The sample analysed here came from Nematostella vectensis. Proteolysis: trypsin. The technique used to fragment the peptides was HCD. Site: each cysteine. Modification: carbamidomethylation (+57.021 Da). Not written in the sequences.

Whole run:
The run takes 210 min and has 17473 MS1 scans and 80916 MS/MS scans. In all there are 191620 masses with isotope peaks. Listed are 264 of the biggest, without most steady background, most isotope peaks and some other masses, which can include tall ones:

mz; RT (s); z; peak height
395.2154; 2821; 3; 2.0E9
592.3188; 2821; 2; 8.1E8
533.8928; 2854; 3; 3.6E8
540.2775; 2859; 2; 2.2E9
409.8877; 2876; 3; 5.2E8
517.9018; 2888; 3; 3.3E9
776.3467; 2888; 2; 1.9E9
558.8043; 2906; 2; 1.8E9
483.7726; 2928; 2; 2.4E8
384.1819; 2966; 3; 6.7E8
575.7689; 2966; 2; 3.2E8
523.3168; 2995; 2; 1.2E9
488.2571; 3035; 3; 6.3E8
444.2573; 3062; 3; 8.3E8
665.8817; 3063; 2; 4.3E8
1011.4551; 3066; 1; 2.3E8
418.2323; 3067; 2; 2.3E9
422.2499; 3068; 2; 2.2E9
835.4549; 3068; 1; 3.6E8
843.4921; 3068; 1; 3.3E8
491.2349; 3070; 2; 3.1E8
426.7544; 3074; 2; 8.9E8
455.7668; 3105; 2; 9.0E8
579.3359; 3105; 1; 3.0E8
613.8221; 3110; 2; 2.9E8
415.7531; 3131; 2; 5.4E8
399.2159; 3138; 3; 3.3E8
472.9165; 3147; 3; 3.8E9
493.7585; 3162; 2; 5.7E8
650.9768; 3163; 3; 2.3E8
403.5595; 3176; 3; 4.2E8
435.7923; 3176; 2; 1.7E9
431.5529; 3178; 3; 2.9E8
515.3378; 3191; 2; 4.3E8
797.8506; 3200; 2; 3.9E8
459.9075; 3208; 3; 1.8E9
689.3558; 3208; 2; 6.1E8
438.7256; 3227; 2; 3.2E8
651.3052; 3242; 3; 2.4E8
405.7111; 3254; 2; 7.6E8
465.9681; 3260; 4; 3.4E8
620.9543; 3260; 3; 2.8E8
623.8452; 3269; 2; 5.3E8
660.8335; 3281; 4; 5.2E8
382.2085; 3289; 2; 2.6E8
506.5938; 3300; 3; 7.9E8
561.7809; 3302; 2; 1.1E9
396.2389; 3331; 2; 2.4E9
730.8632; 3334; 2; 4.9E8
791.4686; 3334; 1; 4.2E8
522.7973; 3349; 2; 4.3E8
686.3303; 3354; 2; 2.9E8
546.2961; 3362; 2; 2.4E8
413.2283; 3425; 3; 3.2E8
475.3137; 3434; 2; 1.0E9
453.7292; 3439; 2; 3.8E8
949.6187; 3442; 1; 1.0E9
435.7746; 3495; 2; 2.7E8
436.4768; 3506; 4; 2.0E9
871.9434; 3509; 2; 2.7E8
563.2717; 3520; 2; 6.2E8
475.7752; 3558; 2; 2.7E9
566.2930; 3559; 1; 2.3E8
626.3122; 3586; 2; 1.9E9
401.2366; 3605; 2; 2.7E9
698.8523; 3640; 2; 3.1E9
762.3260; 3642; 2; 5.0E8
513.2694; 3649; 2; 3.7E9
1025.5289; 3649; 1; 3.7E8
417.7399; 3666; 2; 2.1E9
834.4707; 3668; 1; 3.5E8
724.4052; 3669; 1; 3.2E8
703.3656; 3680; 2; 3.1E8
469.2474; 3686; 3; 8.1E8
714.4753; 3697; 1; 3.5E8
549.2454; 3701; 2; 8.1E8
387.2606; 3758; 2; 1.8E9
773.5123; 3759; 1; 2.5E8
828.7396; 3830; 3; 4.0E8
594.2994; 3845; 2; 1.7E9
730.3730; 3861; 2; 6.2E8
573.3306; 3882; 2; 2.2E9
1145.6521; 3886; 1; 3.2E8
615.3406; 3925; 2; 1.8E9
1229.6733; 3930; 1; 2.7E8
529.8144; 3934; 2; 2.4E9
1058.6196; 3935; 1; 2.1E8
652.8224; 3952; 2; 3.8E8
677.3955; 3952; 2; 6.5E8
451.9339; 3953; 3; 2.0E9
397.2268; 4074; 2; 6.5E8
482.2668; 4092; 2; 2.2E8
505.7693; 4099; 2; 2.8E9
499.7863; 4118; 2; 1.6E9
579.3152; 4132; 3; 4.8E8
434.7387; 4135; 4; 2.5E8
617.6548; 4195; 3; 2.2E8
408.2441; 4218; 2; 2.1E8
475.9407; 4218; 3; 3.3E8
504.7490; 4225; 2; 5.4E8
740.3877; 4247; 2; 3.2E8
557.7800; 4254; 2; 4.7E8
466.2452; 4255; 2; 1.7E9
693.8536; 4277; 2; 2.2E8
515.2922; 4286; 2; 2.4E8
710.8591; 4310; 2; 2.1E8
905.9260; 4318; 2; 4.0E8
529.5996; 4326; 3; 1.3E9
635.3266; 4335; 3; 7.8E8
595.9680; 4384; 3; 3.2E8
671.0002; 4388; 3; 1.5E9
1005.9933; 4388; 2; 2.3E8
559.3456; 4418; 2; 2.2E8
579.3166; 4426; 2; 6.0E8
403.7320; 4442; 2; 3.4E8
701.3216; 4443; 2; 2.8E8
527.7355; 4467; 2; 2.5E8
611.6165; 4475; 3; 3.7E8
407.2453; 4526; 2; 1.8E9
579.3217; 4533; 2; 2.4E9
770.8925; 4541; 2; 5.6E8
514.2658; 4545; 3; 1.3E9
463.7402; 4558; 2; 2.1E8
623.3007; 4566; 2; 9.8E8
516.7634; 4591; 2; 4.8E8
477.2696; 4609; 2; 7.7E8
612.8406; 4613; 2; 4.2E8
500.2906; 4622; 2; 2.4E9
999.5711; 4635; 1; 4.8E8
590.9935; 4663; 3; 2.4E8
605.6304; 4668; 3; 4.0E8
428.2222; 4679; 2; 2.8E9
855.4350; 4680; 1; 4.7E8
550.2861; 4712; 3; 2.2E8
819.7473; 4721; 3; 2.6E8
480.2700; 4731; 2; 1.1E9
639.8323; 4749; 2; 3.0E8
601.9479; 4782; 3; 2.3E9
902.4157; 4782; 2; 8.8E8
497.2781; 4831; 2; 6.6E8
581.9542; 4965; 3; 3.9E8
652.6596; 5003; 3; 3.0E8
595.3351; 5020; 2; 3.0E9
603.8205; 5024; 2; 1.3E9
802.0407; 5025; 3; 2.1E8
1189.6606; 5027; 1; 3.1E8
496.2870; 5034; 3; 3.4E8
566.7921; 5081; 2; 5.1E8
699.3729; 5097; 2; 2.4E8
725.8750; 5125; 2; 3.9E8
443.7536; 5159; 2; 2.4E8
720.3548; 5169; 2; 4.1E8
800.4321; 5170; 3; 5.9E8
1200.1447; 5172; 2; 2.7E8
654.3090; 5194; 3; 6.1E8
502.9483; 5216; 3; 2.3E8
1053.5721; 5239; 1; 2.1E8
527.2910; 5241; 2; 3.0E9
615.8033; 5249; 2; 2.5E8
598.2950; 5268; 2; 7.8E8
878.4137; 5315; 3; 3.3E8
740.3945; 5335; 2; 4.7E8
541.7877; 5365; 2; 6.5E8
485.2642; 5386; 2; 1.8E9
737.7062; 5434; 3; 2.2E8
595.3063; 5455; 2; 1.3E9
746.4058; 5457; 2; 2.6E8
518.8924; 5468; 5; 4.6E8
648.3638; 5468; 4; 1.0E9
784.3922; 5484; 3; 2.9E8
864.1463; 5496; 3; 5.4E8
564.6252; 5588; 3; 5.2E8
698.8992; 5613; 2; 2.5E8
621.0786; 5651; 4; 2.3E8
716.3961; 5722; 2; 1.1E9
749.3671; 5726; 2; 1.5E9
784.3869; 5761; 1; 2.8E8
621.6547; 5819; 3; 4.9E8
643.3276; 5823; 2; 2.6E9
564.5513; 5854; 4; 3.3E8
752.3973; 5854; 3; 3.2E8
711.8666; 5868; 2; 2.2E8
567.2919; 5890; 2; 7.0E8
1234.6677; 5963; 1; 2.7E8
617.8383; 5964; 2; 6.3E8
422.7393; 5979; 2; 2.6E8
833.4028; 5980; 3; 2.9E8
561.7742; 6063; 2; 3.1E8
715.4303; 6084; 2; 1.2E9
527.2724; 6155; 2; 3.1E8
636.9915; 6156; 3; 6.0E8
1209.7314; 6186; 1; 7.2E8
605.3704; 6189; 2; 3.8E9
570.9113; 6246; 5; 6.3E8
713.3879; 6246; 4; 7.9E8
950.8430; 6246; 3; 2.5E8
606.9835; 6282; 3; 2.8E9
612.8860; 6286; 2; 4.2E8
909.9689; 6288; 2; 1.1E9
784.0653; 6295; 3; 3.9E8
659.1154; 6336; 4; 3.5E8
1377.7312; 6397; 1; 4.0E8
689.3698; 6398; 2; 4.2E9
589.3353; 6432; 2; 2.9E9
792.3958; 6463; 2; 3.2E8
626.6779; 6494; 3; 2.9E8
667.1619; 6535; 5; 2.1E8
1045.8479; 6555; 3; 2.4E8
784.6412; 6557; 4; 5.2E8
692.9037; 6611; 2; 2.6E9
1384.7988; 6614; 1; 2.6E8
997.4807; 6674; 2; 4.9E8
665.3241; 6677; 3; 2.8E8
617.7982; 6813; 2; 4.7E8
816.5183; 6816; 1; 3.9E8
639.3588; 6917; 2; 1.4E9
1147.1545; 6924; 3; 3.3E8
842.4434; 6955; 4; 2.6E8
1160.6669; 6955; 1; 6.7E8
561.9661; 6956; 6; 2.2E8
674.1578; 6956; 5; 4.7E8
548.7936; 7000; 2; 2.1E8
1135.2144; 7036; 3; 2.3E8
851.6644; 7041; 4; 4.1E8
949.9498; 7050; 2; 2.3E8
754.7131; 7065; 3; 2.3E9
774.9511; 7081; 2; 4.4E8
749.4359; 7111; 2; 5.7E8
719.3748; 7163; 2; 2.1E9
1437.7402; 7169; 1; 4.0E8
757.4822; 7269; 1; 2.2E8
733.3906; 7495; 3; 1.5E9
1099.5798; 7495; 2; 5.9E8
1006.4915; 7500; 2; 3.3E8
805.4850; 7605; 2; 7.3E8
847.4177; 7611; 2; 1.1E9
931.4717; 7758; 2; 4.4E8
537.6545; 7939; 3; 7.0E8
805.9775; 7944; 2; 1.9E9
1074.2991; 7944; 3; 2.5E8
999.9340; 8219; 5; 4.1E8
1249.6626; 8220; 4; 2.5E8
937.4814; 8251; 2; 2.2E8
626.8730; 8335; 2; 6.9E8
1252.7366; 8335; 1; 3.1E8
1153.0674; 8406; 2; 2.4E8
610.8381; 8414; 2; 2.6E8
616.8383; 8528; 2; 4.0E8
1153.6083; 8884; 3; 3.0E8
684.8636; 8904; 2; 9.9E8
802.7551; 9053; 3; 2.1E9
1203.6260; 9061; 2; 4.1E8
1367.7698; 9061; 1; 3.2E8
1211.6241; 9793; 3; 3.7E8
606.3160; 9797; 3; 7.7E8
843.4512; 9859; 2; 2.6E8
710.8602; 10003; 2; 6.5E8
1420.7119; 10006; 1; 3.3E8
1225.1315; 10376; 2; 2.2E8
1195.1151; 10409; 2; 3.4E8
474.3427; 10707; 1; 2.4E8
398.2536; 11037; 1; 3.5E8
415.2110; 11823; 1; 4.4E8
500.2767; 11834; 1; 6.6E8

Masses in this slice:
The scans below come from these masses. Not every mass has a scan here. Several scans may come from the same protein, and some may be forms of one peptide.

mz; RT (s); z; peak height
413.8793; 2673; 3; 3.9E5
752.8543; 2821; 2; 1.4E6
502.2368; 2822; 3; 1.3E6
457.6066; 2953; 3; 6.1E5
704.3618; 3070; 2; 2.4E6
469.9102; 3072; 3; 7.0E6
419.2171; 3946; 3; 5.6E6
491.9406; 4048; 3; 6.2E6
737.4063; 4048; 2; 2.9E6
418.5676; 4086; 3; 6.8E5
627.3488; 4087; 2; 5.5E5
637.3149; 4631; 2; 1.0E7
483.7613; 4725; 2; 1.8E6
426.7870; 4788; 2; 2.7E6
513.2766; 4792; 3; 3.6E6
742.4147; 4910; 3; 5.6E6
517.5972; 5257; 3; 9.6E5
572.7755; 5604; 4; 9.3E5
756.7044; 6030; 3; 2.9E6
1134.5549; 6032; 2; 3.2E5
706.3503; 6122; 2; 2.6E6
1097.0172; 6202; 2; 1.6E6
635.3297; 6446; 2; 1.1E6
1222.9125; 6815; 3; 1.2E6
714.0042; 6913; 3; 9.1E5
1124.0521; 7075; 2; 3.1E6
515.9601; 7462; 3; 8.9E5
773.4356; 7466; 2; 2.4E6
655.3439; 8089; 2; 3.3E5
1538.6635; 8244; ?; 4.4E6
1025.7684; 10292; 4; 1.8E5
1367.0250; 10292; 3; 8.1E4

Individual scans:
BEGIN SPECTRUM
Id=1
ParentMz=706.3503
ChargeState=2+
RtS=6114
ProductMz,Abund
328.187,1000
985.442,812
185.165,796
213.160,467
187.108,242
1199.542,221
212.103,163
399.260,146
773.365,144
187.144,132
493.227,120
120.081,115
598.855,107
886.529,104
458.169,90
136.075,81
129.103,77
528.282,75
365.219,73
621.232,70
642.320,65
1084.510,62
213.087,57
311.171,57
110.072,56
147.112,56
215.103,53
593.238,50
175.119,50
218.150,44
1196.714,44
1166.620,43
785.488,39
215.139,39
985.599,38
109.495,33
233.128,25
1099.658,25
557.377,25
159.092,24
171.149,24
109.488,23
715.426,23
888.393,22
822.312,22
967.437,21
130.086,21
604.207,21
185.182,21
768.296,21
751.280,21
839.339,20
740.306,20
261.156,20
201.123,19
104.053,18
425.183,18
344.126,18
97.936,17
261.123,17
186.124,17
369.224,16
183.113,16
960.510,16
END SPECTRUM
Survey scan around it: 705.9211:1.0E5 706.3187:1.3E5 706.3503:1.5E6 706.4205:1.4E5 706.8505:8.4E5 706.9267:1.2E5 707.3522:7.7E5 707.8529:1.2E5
Identified fragments:
147.11 → y1 +K
218.15 → y2 +A
365.22 → y3 +F
528.28 → y4 +Y
642.32 → y5 +N
773.37 → y6 +M
888.39 → y7 +D
985.44 → y8 +P
493.23 → y8^2
1084.51 → y9 +V
1199.54 → y10 +D
213.16 → b2 +LV
328.19 → b3 +D
129.10 → y1-18
130.09 → y1-17
201.12 → y2-17
967.44 → y8-18
185.17 → a2
187.11 → VD-28 internal
213.09 → PD internal
215.10 → VD internal
344.13 → PDM internal
425.18 → NYF internal
458.17 → PDMN internal
621.23 → PDMNY internal
104.05 → Imm-M
120.08 → Imm-F
136.08 → Imm-Y
Suggested sequence: LVDVPDMNYFAK (99%)
Source protein: Long-chain-fatty-acid--CoA ligase (NEMVEDRAFT_v1g239941, A7RQC0)

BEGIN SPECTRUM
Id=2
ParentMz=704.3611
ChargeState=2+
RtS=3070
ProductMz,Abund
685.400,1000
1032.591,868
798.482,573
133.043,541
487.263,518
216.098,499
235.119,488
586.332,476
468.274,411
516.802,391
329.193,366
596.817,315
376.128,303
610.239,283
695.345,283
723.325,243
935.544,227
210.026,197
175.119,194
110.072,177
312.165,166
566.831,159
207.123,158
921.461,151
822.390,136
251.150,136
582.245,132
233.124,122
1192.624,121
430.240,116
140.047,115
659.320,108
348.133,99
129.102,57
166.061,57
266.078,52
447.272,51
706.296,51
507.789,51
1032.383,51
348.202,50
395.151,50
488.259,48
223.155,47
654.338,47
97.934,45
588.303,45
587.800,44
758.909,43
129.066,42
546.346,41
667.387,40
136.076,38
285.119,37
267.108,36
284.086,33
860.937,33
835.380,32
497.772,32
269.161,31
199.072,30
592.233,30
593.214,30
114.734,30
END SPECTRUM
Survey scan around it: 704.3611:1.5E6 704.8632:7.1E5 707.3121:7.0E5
Identified fragments:
175.12 → y1 +R
329.19 → y3 +PG
430.24 → y4 +T
487.26 → y5 +G
586.33 → y6 +V
685.40 → y7 +V
798.48 → y8 +I
935.54 → y9 +H
468.27 → y9^2
1032.59 → y10 +P
516.80 → y10^2
1192.62 → y11 +C
596.82 → y11^2
216.10 → b2 +TN
376.13 → b3 +C
610.24 → b5 +PH
723.33 → b6 +I
822.39 → b7 +V
921.46 → b8 +V
312.17 → y3-17
667.39 → y7-18
588.30 → y11-17^2
199.07 → b2-17
592.23 → b5-18
593.21 → b5-17
706.30 → b6-17
348.13 → a3
582.25 → a5
207.12 → PH-28 internal
223.16 → HI-28 internal
235.12 → PH internal
251.15 → HI internal
348.20 → PHI internal
395.15 → CPH internal
447.27 → PHIV internal
110.07 → Imm-H
133.04 → Imm-C(cam)
Suggested sequence: TNCPHIVVGTPGR (99%)
Source protein: RNA helicase (NEMVEDRAFT_v1g236766, A7RYW1)

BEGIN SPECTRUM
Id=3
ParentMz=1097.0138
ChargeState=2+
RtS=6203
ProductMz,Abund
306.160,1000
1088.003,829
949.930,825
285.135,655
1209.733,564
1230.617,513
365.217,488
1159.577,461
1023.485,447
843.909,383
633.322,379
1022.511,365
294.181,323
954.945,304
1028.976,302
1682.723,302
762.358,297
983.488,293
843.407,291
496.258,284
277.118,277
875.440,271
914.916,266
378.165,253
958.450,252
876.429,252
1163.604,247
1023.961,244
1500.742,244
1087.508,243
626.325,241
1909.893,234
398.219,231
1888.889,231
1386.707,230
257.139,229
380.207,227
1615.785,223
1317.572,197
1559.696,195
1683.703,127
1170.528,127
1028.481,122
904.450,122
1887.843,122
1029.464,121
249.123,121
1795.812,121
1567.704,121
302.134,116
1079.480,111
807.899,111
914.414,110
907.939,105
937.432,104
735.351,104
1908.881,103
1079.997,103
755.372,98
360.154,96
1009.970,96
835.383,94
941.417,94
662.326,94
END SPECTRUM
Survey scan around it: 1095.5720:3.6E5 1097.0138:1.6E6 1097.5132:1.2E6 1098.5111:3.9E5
Identified fragments:
306.16 → y2 +MR
662.33 → y5 +QLD
904.45 → y7 +LE
1163.60 → y9 +KM
1567.70 → y12 +ECD
1682.72 → y13 +D
1795.81 → y14 +L
1908.88 → y15 +I
954.95 → y15^2
1028.48 → y16^2 +F
285.14 → b2 +HF
398.22 → b3 +I
626.33 → b5 +LD
755.37 → b6 +E
1887.84 → b15
1009.97 → b16^2 +M
380.21 → b3-18
257.14 → a2
1088.00 → precursor-18^2
1909.89 → y15 13C
Suggested sequence: HFILDECDKMLEQLDMR (99%)
Source protein: RNA helicase (NEMVEDRAFT_v1g236766, A7RYW1)
Further peaks fit a co-eluting peptide: FETEANNGVAHFLEHMAFK [z=2] - b2 277.12, y2 294.18, y3 365.22, b3 378.17, y4 496.26, y5 633.32, y6 762.36, y7 875.44, y8 1022.51, y9 1159.58, y10 1230.62, y12 1386.71, y13 1500.74

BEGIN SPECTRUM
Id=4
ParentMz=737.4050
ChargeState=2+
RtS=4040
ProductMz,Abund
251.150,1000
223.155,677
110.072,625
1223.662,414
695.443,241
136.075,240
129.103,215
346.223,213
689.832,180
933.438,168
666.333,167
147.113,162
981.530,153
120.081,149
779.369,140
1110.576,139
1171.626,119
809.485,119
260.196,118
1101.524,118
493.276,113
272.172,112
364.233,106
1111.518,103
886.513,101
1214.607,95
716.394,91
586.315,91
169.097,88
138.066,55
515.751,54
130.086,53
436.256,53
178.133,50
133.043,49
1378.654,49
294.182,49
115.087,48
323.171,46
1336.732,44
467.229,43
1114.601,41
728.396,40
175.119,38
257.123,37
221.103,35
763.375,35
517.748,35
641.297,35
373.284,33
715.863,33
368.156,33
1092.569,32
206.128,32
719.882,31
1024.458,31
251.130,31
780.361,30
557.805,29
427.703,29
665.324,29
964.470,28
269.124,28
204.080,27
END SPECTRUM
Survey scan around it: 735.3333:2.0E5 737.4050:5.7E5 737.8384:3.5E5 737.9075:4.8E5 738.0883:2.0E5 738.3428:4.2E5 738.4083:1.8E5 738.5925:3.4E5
Identified fragments:
147.11 → y1 +K
260.20 → y2 +I
373.28 → y3 +I
695.44 → y7
809.49 → y8 +N
981.53 → y10 +GD
1110.58 → y11 +E
1223.66 → y12 +L
1336.73 → y13 +L
251.15 → b2 +HL
364.23 → b3 +L
493.28 → b4 +E
665.32 → b6 +GD
779.37 → b7 +N
933.44 → b9 +PG
467.23 → b9^2
515.75 → b10^2 +P
1101.52 → b11 +A
1214.61 → b12 +I
129.10 → y1-18
130.09 → y1-17
1092.57 → y11-18
346.22 → b3-18
223.16 → a2
728.40 → precursor-18^2
169.10 → PA internal
269.12 → NPG internal
323.17 → PGPA internal
436.26 → PGPAI internal
110.07 → Imm-H
Suggested sequence: HLLEGDNPGPAIIK (99%)
Source protein: UspA domain-containing protein (NEMVEDRAFT_v1g237843, A7RFF6)

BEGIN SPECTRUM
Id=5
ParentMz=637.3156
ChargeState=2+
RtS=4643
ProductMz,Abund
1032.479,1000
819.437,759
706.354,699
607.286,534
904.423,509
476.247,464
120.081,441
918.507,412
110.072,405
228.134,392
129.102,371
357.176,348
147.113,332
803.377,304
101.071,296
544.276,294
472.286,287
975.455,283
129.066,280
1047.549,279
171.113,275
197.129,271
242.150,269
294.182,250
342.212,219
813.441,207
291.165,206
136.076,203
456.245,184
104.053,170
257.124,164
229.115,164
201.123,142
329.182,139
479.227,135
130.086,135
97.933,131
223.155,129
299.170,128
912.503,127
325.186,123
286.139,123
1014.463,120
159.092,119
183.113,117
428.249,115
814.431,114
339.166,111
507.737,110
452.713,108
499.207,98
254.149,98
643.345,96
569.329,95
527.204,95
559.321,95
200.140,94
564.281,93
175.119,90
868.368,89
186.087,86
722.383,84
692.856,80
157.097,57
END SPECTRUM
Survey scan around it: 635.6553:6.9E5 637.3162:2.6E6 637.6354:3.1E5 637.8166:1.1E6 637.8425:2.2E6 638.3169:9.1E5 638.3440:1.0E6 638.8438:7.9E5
Identified fragments:
147.11 → y1 +K
294.18 → y2 +F
544.28 → y4 +SY
643.35 → y5 +V
803.38 → y6 +C
904.42 → y7 +T
452.71 → y7^2
975.46 → y8 +A
1032.48 → y9 +G
129.07 → b2 +GA
242.15 → b3 +L
299.17 → b4 +G
129.10 → y1-18
130.09 → y1-17
479.23 → y8-18^2
1014.46 → y9-18
507.74 → y9-18^2
564.28 → y10-18^2
101.07 → a2
120.08 → Imm-F
136.08 → Imm-Y
Suggested sequence: GALGATCVSYFK (99%)
Source protein: Dihydropteridine reductase (NEMVEDRAFT_v1g242045, A7S0R5)

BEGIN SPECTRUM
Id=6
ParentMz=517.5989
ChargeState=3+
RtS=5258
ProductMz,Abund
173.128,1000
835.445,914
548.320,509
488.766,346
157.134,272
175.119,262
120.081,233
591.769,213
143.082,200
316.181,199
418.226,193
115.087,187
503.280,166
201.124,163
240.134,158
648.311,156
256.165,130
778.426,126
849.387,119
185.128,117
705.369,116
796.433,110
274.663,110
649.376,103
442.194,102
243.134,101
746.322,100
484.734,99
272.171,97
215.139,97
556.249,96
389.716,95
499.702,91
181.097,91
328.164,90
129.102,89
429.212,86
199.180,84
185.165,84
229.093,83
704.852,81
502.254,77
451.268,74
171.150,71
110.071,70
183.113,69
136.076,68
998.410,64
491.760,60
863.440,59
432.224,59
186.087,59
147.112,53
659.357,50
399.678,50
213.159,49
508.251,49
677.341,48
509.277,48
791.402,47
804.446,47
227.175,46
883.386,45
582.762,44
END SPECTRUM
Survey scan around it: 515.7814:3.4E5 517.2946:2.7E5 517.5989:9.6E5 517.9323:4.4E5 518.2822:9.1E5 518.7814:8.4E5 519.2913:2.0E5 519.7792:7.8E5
Identified fragments:
175.12 → y1 +R
746.32 → y6
883.39 → y7 +H
442.19 → y7^2
998.41 → y8 +D
499.70 → y8^2
556.25 → y9^2 +I
591.77 → y10^2 +A
648.31 → y11^2 +L
704.85 → y12^2 +L
143.08 → b1 +(+43.01)-V
256.17 → b2 +L
582.76 → y10-18^2
115.09 → a1
110.07 → Imm-H
Suggested sequence: (+43.01)-VLLAIDHSEHSMR (85%)
Source protein: UspA domain-containing protein (NEMVEDRAFT_v1g237843, A7RFF6)

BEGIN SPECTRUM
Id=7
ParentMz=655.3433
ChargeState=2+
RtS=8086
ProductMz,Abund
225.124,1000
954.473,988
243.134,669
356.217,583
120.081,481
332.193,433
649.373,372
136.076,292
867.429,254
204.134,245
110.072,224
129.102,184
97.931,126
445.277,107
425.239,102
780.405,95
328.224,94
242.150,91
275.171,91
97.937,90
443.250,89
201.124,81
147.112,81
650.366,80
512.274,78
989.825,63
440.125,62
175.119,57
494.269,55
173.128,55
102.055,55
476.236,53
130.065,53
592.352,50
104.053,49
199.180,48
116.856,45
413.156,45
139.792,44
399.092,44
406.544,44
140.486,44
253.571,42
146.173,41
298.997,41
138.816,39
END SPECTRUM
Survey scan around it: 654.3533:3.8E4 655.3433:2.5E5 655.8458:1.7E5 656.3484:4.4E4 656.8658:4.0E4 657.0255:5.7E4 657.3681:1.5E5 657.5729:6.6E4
Identified fragments:
147.11 → y1 +K
204.13 → y2 +G
275.17 → y3 +A
332.19 → y4 +G
445.28 → y5 +I
592.35 → y6 +F
649.37 → y7 +G
780.41 → y8 +M
867.43 → y9 +S
954.47 → y10 +S
243.13 → b2 +(+42.01)-SL
356.22 → b3 +I
443.25 → b4 +S
129.10 → y1-18
225.12 → b2-18
425.24 → b4-18
512.27 → b5-18
102.06 → a1
328.22 → a3
173.13 → IS-28 internal
201.12 → IS internal
242.15 → IGA internal
104.05 → Imm-M
120.08 → Imm-F
Suggested sequence: (+42.01)-SLISSMGFIGAGK (99%)
Source protein: Pyrroline-5-carboxylate reductase (NEMVEDRAFT_v1g160797, A7RN43)

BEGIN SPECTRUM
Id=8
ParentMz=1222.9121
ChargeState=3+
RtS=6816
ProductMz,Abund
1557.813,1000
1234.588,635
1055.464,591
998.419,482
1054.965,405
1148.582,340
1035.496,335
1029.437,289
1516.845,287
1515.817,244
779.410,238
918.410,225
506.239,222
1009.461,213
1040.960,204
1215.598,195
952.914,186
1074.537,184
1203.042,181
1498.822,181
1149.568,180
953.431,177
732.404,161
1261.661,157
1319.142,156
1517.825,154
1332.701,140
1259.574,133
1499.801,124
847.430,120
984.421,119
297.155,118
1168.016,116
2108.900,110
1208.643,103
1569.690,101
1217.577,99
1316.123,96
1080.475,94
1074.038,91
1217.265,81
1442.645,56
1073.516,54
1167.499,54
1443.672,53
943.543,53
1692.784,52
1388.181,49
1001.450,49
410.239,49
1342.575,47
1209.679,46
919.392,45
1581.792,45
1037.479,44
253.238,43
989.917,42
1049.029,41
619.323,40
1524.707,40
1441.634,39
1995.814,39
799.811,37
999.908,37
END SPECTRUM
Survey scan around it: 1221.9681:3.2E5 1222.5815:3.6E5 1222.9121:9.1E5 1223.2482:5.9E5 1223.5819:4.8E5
Identified fragments:
506.24 → y4
619.32 → y5 +I
732.40 → y6 +I
847.43 → y7 +D
1035.50 → y9 +GM
1148.58 → y10 +L
1261.66 → y11 +I
1332.70 → y12 +A
1557.81 → y14 +PQ
779.41 → y14^2
1049.03 → y18^2
1319.14 → y23^2
1029.44 → b9
1342.58 → b12 +PSE
1441.63 → b13 +V
1569.69 → b14 +Q
918.41 → b16^2 +HE
1995.81 → b17 +C
998.42 → b17^2
2108.90 → b18 +I
1054.97 → b18^2
1167.50 → b20^2 +PQ
1203.04 → b21^2 +A
1259.57 → b22^2 +I
1316.12 → b23^2 +L
1443.67 → y25-17^2
989.92 → b17-17^2
1001.45 → a9
297.16 → PQA internal
410.24 → IPQA internal
1055.46 → b18^2 13C
1442.65 → b13 13C
Suggested sequence: AIVDCGFEHPSEVQHECIPQAILGMDIICQAK with an M+1 precursor (90%)
Source protein: RNA helicase (NEMVEDRAFT_v1g236766, A7RYW1)

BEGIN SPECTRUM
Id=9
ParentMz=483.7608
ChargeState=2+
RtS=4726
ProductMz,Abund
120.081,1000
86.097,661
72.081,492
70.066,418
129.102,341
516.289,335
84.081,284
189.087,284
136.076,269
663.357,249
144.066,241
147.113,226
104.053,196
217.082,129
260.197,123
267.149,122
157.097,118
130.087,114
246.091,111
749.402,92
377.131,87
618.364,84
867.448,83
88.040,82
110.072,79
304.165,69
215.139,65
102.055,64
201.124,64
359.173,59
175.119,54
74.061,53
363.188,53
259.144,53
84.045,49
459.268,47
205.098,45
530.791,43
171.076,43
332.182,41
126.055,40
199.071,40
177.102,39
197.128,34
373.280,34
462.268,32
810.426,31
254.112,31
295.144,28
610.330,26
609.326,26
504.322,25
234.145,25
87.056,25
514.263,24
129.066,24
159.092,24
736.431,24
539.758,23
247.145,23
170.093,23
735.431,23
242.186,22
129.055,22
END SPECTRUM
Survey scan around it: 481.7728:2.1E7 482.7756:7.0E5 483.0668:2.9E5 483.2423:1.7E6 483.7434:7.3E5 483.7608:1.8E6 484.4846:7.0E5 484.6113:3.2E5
Identified fragments:
175.12 → y1 +R
459.27 → y4 +GNI
516.29 → y5 +G
663.36 → y6 +F
332.18 → y6^2
810.43 → y7 +F
867.45 → y8 +G
157.10 → b2 +VG
304.17 → b3 +F
129.10 → a2
177.10 → GF-28 internal
205.10 → GF internal
267.15 → FF-28 internal
295.14 → FF internal
72.08 → Imm-V
86.10 → Imm-L/I
87.06 → Imm-N
120.08 → Imm-F
Suggested sequence: VGFFGGNIR (99%)
Source protein: Long-chain-fatty-acid--CoA ligase (NEMVEDRAFT_v1g239941, A7RQC0)
Further peaks fit a co-eluting peptide: DTMNMILK [z=2] - y1 147.11, b2 217.08, y2 260.20, y3 373.28, y4 504.32, y5 618.36, y6 749.40

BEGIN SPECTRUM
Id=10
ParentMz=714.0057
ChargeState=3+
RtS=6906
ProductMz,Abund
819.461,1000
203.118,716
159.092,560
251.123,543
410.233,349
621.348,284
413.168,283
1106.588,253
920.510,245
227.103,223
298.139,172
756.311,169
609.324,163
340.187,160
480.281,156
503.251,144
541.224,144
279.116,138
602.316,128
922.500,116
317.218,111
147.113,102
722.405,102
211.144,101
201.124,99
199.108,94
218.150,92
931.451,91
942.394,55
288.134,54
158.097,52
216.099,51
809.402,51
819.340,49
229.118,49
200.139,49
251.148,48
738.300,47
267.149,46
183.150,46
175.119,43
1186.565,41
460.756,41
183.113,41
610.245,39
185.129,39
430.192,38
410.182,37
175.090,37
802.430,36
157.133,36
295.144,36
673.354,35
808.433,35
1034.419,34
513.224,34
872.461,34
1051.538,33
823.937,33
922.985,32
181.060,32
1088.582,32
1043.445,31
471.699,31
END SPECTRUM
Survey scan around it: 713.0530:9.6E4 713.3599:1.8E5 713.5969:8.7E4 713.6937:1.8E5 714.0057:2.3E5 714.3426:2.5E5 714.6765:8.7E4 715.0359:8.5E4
Identified fragments:
147.11 → y1 +K
218.15 → y2 +A
317.22 → y3 +V
480.28 → y4 +Y
609.32 → y5 +E
722.41 → y6 +L
819.46 → y7 +P
410.23 → y7^2
920.51 → y8 +T
460.76 → y8^2
1106.59 → y9 +W
931.45 → y16^2
279.12 → b2 +FM
819.34 → b7
1034.42 → b9 +SQ
200.14 → y2-18
201.12 → y2-17
802.43 → y7-17
1088.58 → y9-18
809.40 → y14-18^2
251.12 → a2
183.15 → PL-28 internal
199.11 → TP internal
211.14 → PL internal
216.10 → QS internal
227.10 → PE internal
288.13 → WT internal
298.14 → PEA internal
340.19 → PLE internal
413.17 → PEAD internal
503.25 → PLEY internal
541.22 → PEADQ internal
602.32 → PLEYV internal
673.35 → PLEYVA internal
159.09 → Imm-W
Suggested sequence: FMPEADQSQWTPLEYVAK (99%)
Source protein: Dihydropteridine reductase (NEMVEDRAFT_v1g242045, A7S0R5)

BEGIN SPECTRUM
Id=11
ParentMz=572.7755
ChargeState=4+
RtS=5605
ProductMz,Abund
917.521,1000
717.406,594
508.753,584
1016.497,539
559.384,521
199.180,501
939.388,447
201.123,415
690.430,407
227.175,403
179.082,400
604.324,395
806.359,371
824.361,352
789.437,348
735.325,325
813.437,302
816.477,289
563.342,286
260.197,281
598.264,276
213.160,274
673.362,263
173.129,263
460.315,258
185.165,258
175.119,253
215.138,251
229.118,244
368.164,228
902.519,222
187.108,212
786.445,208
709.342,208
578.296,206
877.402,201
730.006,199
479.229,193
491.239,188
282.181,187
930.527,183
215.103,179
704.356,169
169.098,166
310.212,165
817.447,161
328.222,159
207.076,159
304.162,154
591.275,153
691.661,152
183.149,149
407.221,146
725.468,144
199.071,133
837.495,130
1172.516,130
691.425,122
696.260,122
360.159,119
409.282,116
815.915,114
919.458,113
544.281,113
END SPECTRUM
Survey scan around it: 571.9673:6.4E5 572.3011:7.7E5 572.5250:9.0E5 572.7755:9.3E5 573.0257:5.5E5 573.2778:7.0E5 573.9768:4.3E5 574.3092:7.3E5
Identified fragments:
175.12 → y1 +R
304.16 → y2 +E
598.26 → y4 +MY
735.33 → y5 +H
368.16 → y5^2
806.36 → y6 +A
1016.50 → y8 +PL
508.75 → y8^2
691.66 → y17^3
730.01 → y18^3 +D
215.10 → b2 +VD
187.11 → a2
282.18 → PLA internal
Suggested sequence: VDNDDVHISYLPLAHMYER with an M+1 precursor (95%)
Source protein: Long-chain-fatty-acid--CoA ligase (NEMVEDRAFT_v1g239941, A7RQC0)

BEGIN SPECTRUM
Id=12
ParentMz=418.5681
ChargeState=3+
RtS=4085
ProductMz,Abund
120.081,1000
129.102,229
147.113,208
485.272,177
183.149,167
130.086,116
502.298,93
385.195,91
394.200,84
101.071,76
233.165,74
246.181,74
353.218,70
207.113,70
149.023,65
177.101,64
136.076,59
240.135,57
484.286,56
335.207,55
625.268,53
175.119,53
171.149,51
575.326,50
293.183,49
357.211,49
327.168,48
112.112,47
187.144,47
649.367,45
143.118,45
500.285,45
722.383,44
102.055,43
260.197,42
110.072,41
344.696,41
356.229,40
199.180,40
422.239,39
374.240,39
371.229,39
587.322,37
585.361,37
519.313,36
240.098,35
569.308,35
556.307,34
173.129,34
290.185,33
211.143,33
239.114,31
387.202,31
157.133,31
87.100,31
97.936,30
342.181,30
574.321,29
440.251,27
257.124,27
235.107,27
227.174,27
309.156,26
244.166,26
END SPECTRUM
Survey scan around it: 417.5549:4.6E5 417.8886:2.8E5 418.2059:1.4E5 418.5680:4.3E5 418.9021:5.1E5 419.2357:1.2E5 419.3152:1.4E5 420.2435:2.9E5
Identified fragments:
147.11 → y1 +K
246.18 → y2 +V
374.24 → y3 +Q
502.30 → y4 +Q
649.37 → y5 +F
371.23 → b3 +EKL
129.10 → y1-18
130.09 → y1-17
356.23 → y3-18
357.21 → y3-17
484.29 → y4-18
485.27 → y4-17
240.14 → b2-18
353.22 → b3-18
500.29 → b4-18
587.32 → b5-18
102.06 → a1
207.11 → FS-28 internal
235.11 → FS internal
257.12 → QQ internal
101.07 → Imm-Q
120.08 → Imm-F
Suggested sequence: EKLFSFQQVK (99%)
Source protein: Long-chain-fatty-acid--CoA ligase (NEMVEDRAFT_v1g239941, A7RQC0)

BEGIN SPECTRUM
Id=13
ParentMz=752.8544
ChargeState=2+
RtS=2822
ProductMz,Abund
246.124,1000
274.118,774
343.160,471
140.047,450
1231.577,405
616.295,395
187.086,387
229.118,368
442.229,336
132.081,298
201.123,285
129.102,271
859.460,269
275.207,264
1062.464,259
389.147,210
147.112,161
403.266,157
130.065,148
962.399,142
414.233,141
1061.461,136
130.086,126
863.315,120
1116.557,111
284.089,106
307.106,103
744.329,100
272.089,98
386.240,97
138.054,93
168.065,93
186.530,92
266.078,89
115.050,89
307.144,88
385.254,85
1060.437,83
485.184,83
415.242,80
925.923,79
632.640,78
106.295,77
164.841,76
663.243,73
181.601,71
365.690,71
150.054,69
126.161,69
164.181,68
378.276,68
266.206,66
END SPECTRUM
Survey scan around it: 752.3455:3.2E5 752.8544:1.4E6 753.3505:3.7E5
Identified fragments:
147.11 → y1 +K
275.21 → y2 +K
403.27 → y3 +Q
859.46 → y7
1116.56 → y9 +EQ
1231.58 → y10 +D
616.30 → y10^2
274.12 → b2 +SW
389.15 → b3 +D
129.10 → y1-18
130.09 → y1-17
385.25 → y3-18
386.24 → y3-17
246.12 → a2
744.33 → precursor-17^2
201.12 → EV-28 internal
229.12 → EV internal
343.16 → NEV internal
Suggested sequence: SWDEQNNEVQKK (99%)
Source protein: Dihydropteridine reductase (NEMVEDRAFT_v1g242045, A7S0R5)

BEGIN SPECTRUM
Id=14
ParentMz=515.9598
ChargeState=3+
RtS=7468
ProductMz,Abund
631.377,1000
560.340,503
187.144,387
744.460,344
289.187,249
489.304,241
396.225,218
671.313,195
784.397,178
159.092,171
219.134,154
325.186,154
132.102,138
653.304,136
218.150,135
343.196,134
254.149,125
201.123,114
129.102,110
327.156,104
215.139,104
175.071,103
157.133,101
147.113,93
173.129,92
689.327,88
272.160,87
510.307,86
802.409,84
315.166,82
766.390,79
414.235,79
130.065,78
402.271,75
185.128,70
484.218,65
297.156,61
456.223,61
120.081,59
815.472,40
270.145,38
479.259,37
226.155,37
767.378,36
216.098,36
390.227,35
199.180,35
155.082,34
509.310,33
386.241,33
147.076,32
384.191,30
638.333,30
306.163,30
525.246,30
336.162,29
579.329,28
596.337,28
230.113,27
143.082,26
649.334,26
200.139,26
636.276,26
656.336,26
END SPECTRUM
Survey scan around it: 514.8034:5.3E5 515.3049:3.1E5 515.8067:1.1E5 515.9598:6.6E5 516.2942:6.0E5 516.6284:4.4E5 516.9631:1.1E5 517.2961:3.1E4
Identified fragments:
147.11 → y1 +K
218.15 → y2 +A
289.19 → y3 +A
402.27 → y4 +I
489.30 → y5 +S
560.34 → y6 +A
631.38 → y7 +A
744.46 → y8 +I
216.10 → b2 +QS
315.17 → b3 +V
689.33 → b6 +WTS
802.41 → b7 +L
129.10 → y1-18
200.14 → y2-18
201.12 → y2-17
272.16 → y3-17
297.16 → b3-18
484.22 → b4-17
671.31 → b6-18
784.40 → b7-18
143.08 → AA internal
157.13 → IA-28 internal
185.13 → IA internal
230.11 → AAS internal
343.20 → IAAS internal
159.09 → Imm-W
Suggested sequence: QSVWTSLIAASIAAK (99%)
Source protein: Dihydropteridine reductase (NEMVEDRAFT_v1g242045, A7S0R5)

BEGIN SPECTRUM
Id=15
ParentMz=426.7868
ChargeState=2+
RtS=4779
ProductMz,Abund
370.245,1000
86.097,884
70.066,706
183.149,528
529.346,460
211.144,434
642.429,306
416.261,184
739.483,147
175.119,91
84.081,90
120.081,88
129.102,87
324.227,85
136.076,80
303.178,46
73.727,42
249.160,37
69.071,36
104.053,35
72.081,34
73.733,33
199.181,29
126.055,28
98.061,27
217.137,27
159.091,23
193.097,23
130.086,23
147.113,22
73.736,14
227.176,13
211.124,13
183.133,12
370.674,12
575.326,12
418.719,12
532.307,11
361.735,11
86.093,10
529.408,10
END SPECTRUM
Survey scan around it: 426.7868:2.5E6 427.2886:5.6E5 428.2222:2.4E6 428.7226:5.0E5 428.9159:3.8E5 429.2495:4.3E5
Identified fragments:
175.12 → y1 +R
303.18 → y2 +Q
416.26 → y3 +L
529.35 → y4 +L
642.43 → y5 +L
739.48 → y6 +P
370.25 → y6^2
211.14 → b2 +IP
324.23 → b3 +L
361.74 → y6-17^2
183.15 → a2
199.18 → LL-28 internal
227.18 → LL internal
70.07 → Imm-P
86.10 → Imm-L/I
Suggested sequence: IPLLLQR (99%)
Source protein: Long-chain-fatty-acid--CoA ligase (NEMVEDRAFT_v1g239941, A7RQC0)

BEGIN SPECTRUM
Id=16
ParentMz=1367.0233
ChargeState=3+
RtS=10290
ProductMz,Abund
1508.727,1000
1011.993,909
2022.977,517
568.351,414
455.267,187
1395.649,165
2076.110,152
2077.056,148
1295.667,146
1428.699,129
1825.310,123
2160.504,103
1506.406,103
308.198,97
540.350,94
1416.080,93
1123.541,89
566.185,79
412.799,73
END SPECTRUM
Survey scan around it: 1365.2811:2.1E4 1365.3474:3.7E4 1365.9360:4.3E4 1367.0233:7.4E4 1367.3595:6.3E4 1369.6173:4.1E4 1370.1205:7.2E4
Identified fragments:
1123.54 → y9
2022.98 → y18
1011.99 → y18^2
1295.67 → y23^2
1395.65 → b12
1508.73 → b13 +L
2076.11 → b18
308.20 → LPP internal
455.27 → PPIF internal
568.35 → PPIFI internal
Suggested sequence: DDNLLMLVHSQELPPIFIPPDAFGTTLYNEWLAEAK with an M+1 precursor (60%)
Source protein: UspA domain-containing protein (NEMVEDRAFT_v1g237843, A7RFF6), if the peptide is right

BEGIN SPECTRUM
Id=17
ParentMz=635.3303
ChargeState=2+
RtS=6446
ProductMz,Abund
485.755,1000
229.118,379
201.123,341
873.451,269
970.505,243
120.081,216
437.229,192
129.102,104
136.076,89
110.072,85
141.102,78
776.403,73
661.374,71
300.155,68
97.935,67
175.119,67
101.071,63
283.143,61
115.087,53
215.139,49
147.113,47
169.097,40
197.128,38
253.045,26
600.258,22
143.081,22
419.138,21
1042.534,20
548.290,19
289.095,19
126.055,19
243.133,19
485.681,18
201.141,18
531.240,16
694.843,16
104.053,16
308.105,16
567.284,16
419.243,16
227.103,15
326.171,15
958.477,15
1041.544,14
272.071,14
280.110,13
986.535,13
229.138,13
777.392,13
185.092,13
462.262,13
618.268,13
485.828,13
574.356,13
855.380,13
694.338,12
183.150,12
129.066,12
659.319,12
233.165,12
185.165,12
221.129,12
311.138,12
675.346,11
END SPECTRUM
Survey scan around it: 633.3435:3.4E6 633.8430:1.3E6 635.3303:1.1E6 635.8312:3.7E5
Identified fragments:
175.12 → y1 +R
419.24 → y3 +ML
548.29 → y4 +E
661.37 → y5 +L
776.40 → y6 +D
873.45 → y7 +P
437.23 → y7^2
970.51 → y8 +P
485.76 → y8^2
1041.54 → y9 +A
229.12 → b2 +DL
300.16 → b3 +A
201.12 → a2
141.10 → AP-28 internal
169.10 → AP internal
215.14 → LE-28 internal
243.13 → LE internal
326.17 → PDL internal
104.05 → Imm-M
Suggested sequence: DLAPPDLEMLR (99%)
Source protein: Ku70/Ku80 N-terminal alpha/beta domain-containing protein (NEMVEDRAFT_v1g212595, A7SI23)

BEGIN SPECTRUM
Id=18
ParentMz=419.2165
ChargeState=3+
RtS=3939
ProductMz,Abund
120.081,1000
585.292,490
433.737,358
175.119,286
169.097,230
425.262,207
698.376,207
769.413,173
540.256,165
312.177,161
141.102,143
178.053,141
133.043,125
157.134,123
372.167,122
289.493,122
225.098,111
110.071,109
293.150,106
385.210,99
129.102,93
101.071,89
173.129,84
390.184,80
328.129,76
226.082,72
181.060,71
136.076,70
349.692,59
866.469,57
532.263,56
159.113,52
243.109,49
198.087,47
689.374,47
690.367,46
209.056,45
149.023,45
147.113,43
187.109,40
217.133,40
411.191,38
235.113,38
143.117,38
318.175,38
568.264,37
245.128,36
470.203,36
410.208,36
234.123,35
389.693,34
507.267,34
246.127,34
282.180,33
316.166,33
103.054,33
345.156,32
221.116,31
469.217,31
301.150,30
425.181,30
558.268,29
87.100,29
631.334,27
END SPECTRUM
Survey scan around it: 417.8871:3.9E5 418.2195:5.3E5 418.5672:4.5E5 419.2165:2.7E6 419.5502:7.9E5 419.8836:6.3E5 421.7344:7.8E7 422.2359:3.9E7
Identified fragments:
175.12 → y1 +R
312.18 → y2 +H
425.26 → y3 +I
585.29 → y4 +C
293.15 → y4^2
698.38 → y5 +I
349.69 → y5^2
769.41 → y6 +A
385.21 → y6^2
866.47 → y7 +P
433.74 → y7^2
289.49 → y7^3
507.27 → y8^2 +F
243.11 → b2 +QN
558.27 → b5 +FPA
568.26 → y4-17
225.10 → b2-18
226.08 → b2-17
372.17 → b3-18
469.22 → b4-18
470.20 → b4-17
540.26 → b5-18
532.26 → b9-18^2
101.07 → a1
141.10 → PA-28 internal
169.10 → PA internal
217.13 → FP-28 internal
245.13 → FP internal
282.18 → PAI internal
316.17 → FPA internal
345.16 → AIC internal
110.07 → Imm-H
120.08 → Imm-F
133.04 → Imm-C(cam)
Suggested sequence: QNFPAICIHR (99%)
Source protein: RNA helicase (NEMVEDRAFT_v1g236766, A7RYW1)

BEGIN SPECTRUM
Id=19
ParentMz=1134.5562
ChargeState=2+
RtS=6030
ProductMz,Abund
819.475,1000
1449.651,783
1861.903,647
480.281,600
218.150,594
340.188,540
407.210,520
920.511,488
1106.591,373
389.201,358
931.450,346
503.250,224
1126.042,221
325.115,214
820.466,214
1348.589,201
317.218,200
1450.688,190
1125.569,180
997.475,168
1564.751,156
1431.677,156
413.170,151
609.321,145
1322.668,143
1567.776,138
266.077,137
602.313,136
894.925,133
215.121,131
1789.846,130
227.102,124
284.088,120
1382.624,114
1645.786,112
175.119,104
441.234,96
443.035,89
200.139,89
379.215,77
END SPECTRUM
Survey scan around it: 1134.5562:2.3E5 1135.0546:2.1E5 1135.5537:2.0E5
Compared with scan 10, the neutral mass is about 128.10 Da heavier. Recurring here: scan 10's y2, y3, y4, y5, y7, y8, y9 and y16^2. Shifted by that mass: scan 10's b2 to 407.21 (b3 here).
Identified fragments:
218.15 → y2 +AK
317.22 → y3 +V
480.28 → y4 +Y
609.32 → y5 +E
819.48 → y7 +PL
920.51 → y8 +T
1106.59 → y9 +W
1564.75 → y13
1861.90 → y16 +PEA
931.45 → y16^2
407.21 → b3 +KFM
1348.59 → b11
1449.65 → b12 +T
894.93 → b15^2 +PLE
200.14 → y2-18
389.20 → b3-18
379.22 → a3
1125.57 → precursor-18^2
1126.04 → precursor-17^2
227.10 → PE internal
340.19 → PLE internal
413.17 → PEAD internal
441.23 → TPLE internal
503.25 → PLEY internal
Suggested sequence: KFMPEADQSQWTPLEYVAK (99%)
Source protein: Dihydropteridine reductase (NEMVEDRAFT_v1g242045, A7S0R5)

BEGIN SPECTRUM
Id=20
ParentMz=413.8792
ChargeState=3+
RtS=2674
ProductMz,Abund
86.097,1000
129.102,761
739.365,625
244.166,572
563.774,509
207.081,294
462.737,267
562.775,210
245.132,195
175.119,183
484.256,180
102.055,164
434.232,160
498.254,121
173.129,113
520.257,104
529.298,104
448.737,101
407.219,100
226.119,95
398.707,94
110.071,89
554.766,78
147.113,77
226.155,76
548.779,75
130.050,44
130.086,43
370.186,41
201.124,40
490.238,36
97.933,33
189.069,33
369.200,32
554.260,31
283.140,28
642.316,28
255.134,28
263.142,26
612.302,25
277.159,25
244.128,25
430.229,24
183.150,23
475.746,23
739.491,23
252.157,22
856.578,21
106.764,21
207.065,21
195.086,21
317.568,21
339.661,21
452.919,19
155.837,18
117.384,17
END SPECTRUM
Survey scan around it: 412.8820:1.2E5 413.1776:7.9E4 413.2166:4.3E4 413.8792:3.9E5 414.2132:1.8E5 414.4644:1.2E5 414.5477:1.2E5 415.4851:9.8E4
Identified fragments:
175.12 → y1 +R
369.20 → y3 +GH
642.32 → y5 +CL
739.37 → y6 +P
370.19 → y6^2
434.23 → y7^2 +K
520.26 → y9^2 +GD
563.77 → y10^2 +S
201.12 → b2 +IS
554.77 → y10-18^2
173.13 → a2
195.09 → GH internal
226.16 → KP internal
244.13 → DK internal
86.10 → Imm-L/I
110.07 → Imm-H
Suggested sequence: ISGDKPCLGHR (99%)
Source protein: Long-chain-fatty-acid--CoA ligase (NEMVEDRAFT_v1g239941, A7RQC0)

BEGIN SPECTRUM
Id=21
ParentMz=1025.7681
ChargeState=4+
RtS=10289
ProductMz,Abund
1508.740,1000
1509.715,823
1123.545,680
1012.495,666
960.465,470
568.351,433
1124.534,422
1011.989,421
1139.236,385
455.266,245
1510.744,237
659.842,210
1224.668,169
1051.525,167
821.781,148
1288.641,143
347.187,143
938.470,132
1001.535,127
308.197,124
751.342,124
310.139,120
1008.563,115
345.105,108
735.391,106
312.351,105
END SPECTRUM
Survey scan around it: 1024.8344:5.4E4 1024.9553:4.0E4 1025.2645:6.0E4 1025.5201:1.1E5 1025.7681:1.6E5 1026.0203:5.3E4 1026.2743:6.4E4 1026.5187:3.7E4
Identified fragments:
347.19 → y3 +EAK
960.47 → y8
1123.55 → y9 +Y
1011.99 → y18^2
345.11 → b3 +DDN
1051.53 → b9
1508.74 → b13
308.20 → LPP internal
310.14 → PPD internal
455.27 → PPIF internal
568.35 → PPIFI internal
1012.50 → y18^2 13C
Suggested sequence: DDNLLMLVHSQELPPIFIPPDAFGTTLYNEWLAEAK with an M+2 precursor (55%)
Source protein: UspA domain-containing protein (NEMVEDRAFT_v1g237843, A7RFF6), if the peptide is right

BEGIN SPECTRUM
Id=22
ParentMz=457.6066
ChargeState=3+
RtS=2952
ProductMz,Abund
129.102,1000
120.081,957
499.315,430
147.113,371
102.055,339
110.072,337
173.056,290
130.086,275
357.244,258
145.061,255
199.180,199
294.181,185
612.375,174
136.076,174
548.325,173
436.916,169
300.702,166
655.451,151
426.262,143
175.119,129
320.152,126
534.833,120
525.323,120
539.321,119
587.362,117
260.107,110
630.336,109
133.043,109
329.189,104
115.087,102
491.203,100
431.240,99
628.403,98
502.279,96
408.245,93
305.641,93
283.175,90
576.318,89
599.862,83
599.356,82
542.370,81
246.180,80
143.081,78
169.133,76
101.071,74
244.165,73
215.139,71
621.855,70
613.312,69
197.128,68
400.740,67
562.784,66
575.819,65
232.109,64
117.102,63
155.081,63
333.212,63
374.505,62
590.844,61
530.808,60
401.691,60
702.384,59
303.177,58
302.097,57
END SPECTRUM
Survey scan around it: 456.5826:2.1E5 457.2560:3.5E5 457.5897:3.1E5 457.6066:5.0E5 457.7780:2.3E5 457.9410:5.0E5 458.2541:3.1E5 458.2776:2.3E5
Identified fragments:
147.11 → y1 +K
294.18 → y2 +F
431.24 → y3 +H
502.28 → y4 +A
630.34 → y5 +Q
548.33 → y9^2
612.38 → y10^2 +K
539.32 → b9^2
129.10 → y1-18
130.09 → y1-17
613.31 → y5-17
426.26 → b7-18^2
530.81 → b9-17^2
101.07 → Imm-Q
110.07 → Imm-H
120.08 → Imm-F
Suggested sequence: FKRPVIQAHFK (99%)
Source protein: Long-chain-fatty-acid--CoA ligase (NEMVEDRAFT_v1g239941, A7RQC0)

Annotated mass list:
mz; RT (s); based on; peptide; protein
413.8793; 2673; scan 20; ISGDKPCLGHR; Long-chain-fatty-acid--CoA ligase (A7RQC0)
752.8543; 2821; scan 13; SWDEQNNEVQKK; Dihydropteridine reductase (A7S0R5)
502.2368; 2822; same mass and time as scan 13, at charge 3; SWDEQNNEVQKK; Dihydropteridine reductase (A7S0R5)
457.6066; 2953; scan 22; FKRPVIQAHFK; Long-chain-fatty-acid--CoA ligase (A7RQC0)
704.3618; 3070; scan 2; TNCPHIVVGTPGR; RNA helicase (A7RYW1)
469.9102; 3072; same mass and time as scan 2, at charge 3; TNCPHIVVGTPGR; RNA helicase (A7RYW1)
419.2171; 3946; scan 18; QNFPAICIHR; RNA helicase (A7RYW1)
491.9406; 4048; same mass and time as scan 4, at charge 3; HLLEGDNPGPAIIK; UspA domain-containing protein (A7RFF6)
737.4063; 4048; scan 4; HLLEGDNPGPAIIK; UspA domain-containing protein (A7RFF6)
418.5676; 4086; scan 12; EKLFSFQQVK; Long-chain-fatty-acid--CoA ligase (A7RQC0)
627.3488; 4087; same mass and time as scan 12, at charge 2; EKLFSFQQVK; Long-chain-fatty-acid--CoA ligase (A7RQC0)
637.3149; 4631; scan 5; GALGATCVSYFK; Dihydropteridine reductase (A7S0R5)
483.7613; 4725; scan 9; VGFFGGNIR; Long-chain-fatty-acid--CoA ligase (A7RQC0)
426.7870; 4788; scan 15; IPLLLQR; Long-chain-fatty-acid--CoA ligase (A7RQC0)
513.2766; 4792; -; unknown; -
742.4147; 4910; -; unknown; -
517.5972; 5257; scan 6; (+43.01)-VLLAIDHSEHSMR; UspA domain-containing protein (A7RFF6)
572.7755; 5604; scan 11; VDNDDVHISYLPLAHMYER with an M+1 precursor; Long-chain-fatty-acid--CoA ligase (A7RQC0)
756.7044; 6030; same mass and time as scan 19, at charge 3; KFMPEADQSQWTPLEYVAK; Dihydropteridine reductase (A7S0R5)
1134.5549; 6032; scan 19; KFMPEADQSQWTPLEYVAK; Dihydropteridine reductase (A7S0R5)
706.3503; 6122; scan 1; LVDVPDMNYFAK; Long-chain-fatty-acid--CoA ligase (A7RQC0)
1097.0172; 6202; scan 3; HFILDECDKMLEQLDMR; RNA helicase (A7RYW1)
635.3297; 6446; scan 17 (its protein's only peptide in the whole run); DLAPPDLEMLR; Ku70/Ku80 N-terminal alpha/beta domain-containing protein (A7SI23) (rests on one peptide)
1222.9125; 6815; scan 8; AIVDCGFEHPSEVQHECIPQAILGMDIICQAK with an M+1 precursor; RNA helicase (A7RYW1)
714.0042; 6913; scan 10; FMPEADQSQWTPLEYVAK; Dihydropteridine reductase (A7S0R5)
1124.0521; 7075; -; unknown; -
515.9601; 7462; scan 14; QSVWTSLIAASIAAK; Dihydropteridine reductase (A7S0R5)
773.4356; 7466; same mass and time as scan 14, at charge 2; QSVWTSLIAASIAAK; Dihydropteridine reductase (A7S0R5)
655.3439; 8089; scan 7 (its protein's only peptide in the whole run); (+42.01)-SLISSMGFIGAGK; Pyrroline-5-carboxylate reductase (A7RN43) (rests on one peptide)
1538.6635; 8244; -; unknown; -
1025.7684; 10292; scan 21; DDNLLMLVHSQELPPIFIPPDAFGTTLYNEWLAEAK with an M+2 precursor (uncertain); UspA domain-containing protein (A7RFF6), if the peptide is right
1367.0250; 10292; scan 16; DDNLLMLVHSQELPPIFIPPDAFGTTLYNEWLAEAK with an M+1 precursor (uncertain); UspA domain-containing protein (A7RFF6), if the peptide is right

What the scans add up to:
- Scans 1, 9, 11, 12, 15, 20 and 22: 7 peptides of Long-chain-fatty-acid--CoA ligase (NEMVEDRAFT_v1g239941, A7RQC0). These scans cover residues 89-99, 194-200, 298-316, 329-337, 448-459, 602-611 and 633-643 of its 655 residues.
- Scans 2, 3, 8 and 18: 4 peptides of RNA helicase (NEMVEDRAFT_v1g236766, A7RYW1). These scans cover residues 61-92, 165-177, 194-210 and 312-321 of its 429 residues.
- Scans 4 and 6: 2 peptides of UspA domain-containing protein (NEMVEDRAFT_v1g237843, A7RFF6). These scans cover residues 16-28 and 102-115 of its 160 residues. Scans 16 and 21 may belong here too.
- Scans 5, 10, 13, 14 and 19: 5 peptides of Dihydropteridine reductase (NEMVEDRAFT_v1g242045, A7S0R5). These scans cover residues 17-28, 56-67, 107-121 and 189-207 of its 244 residues.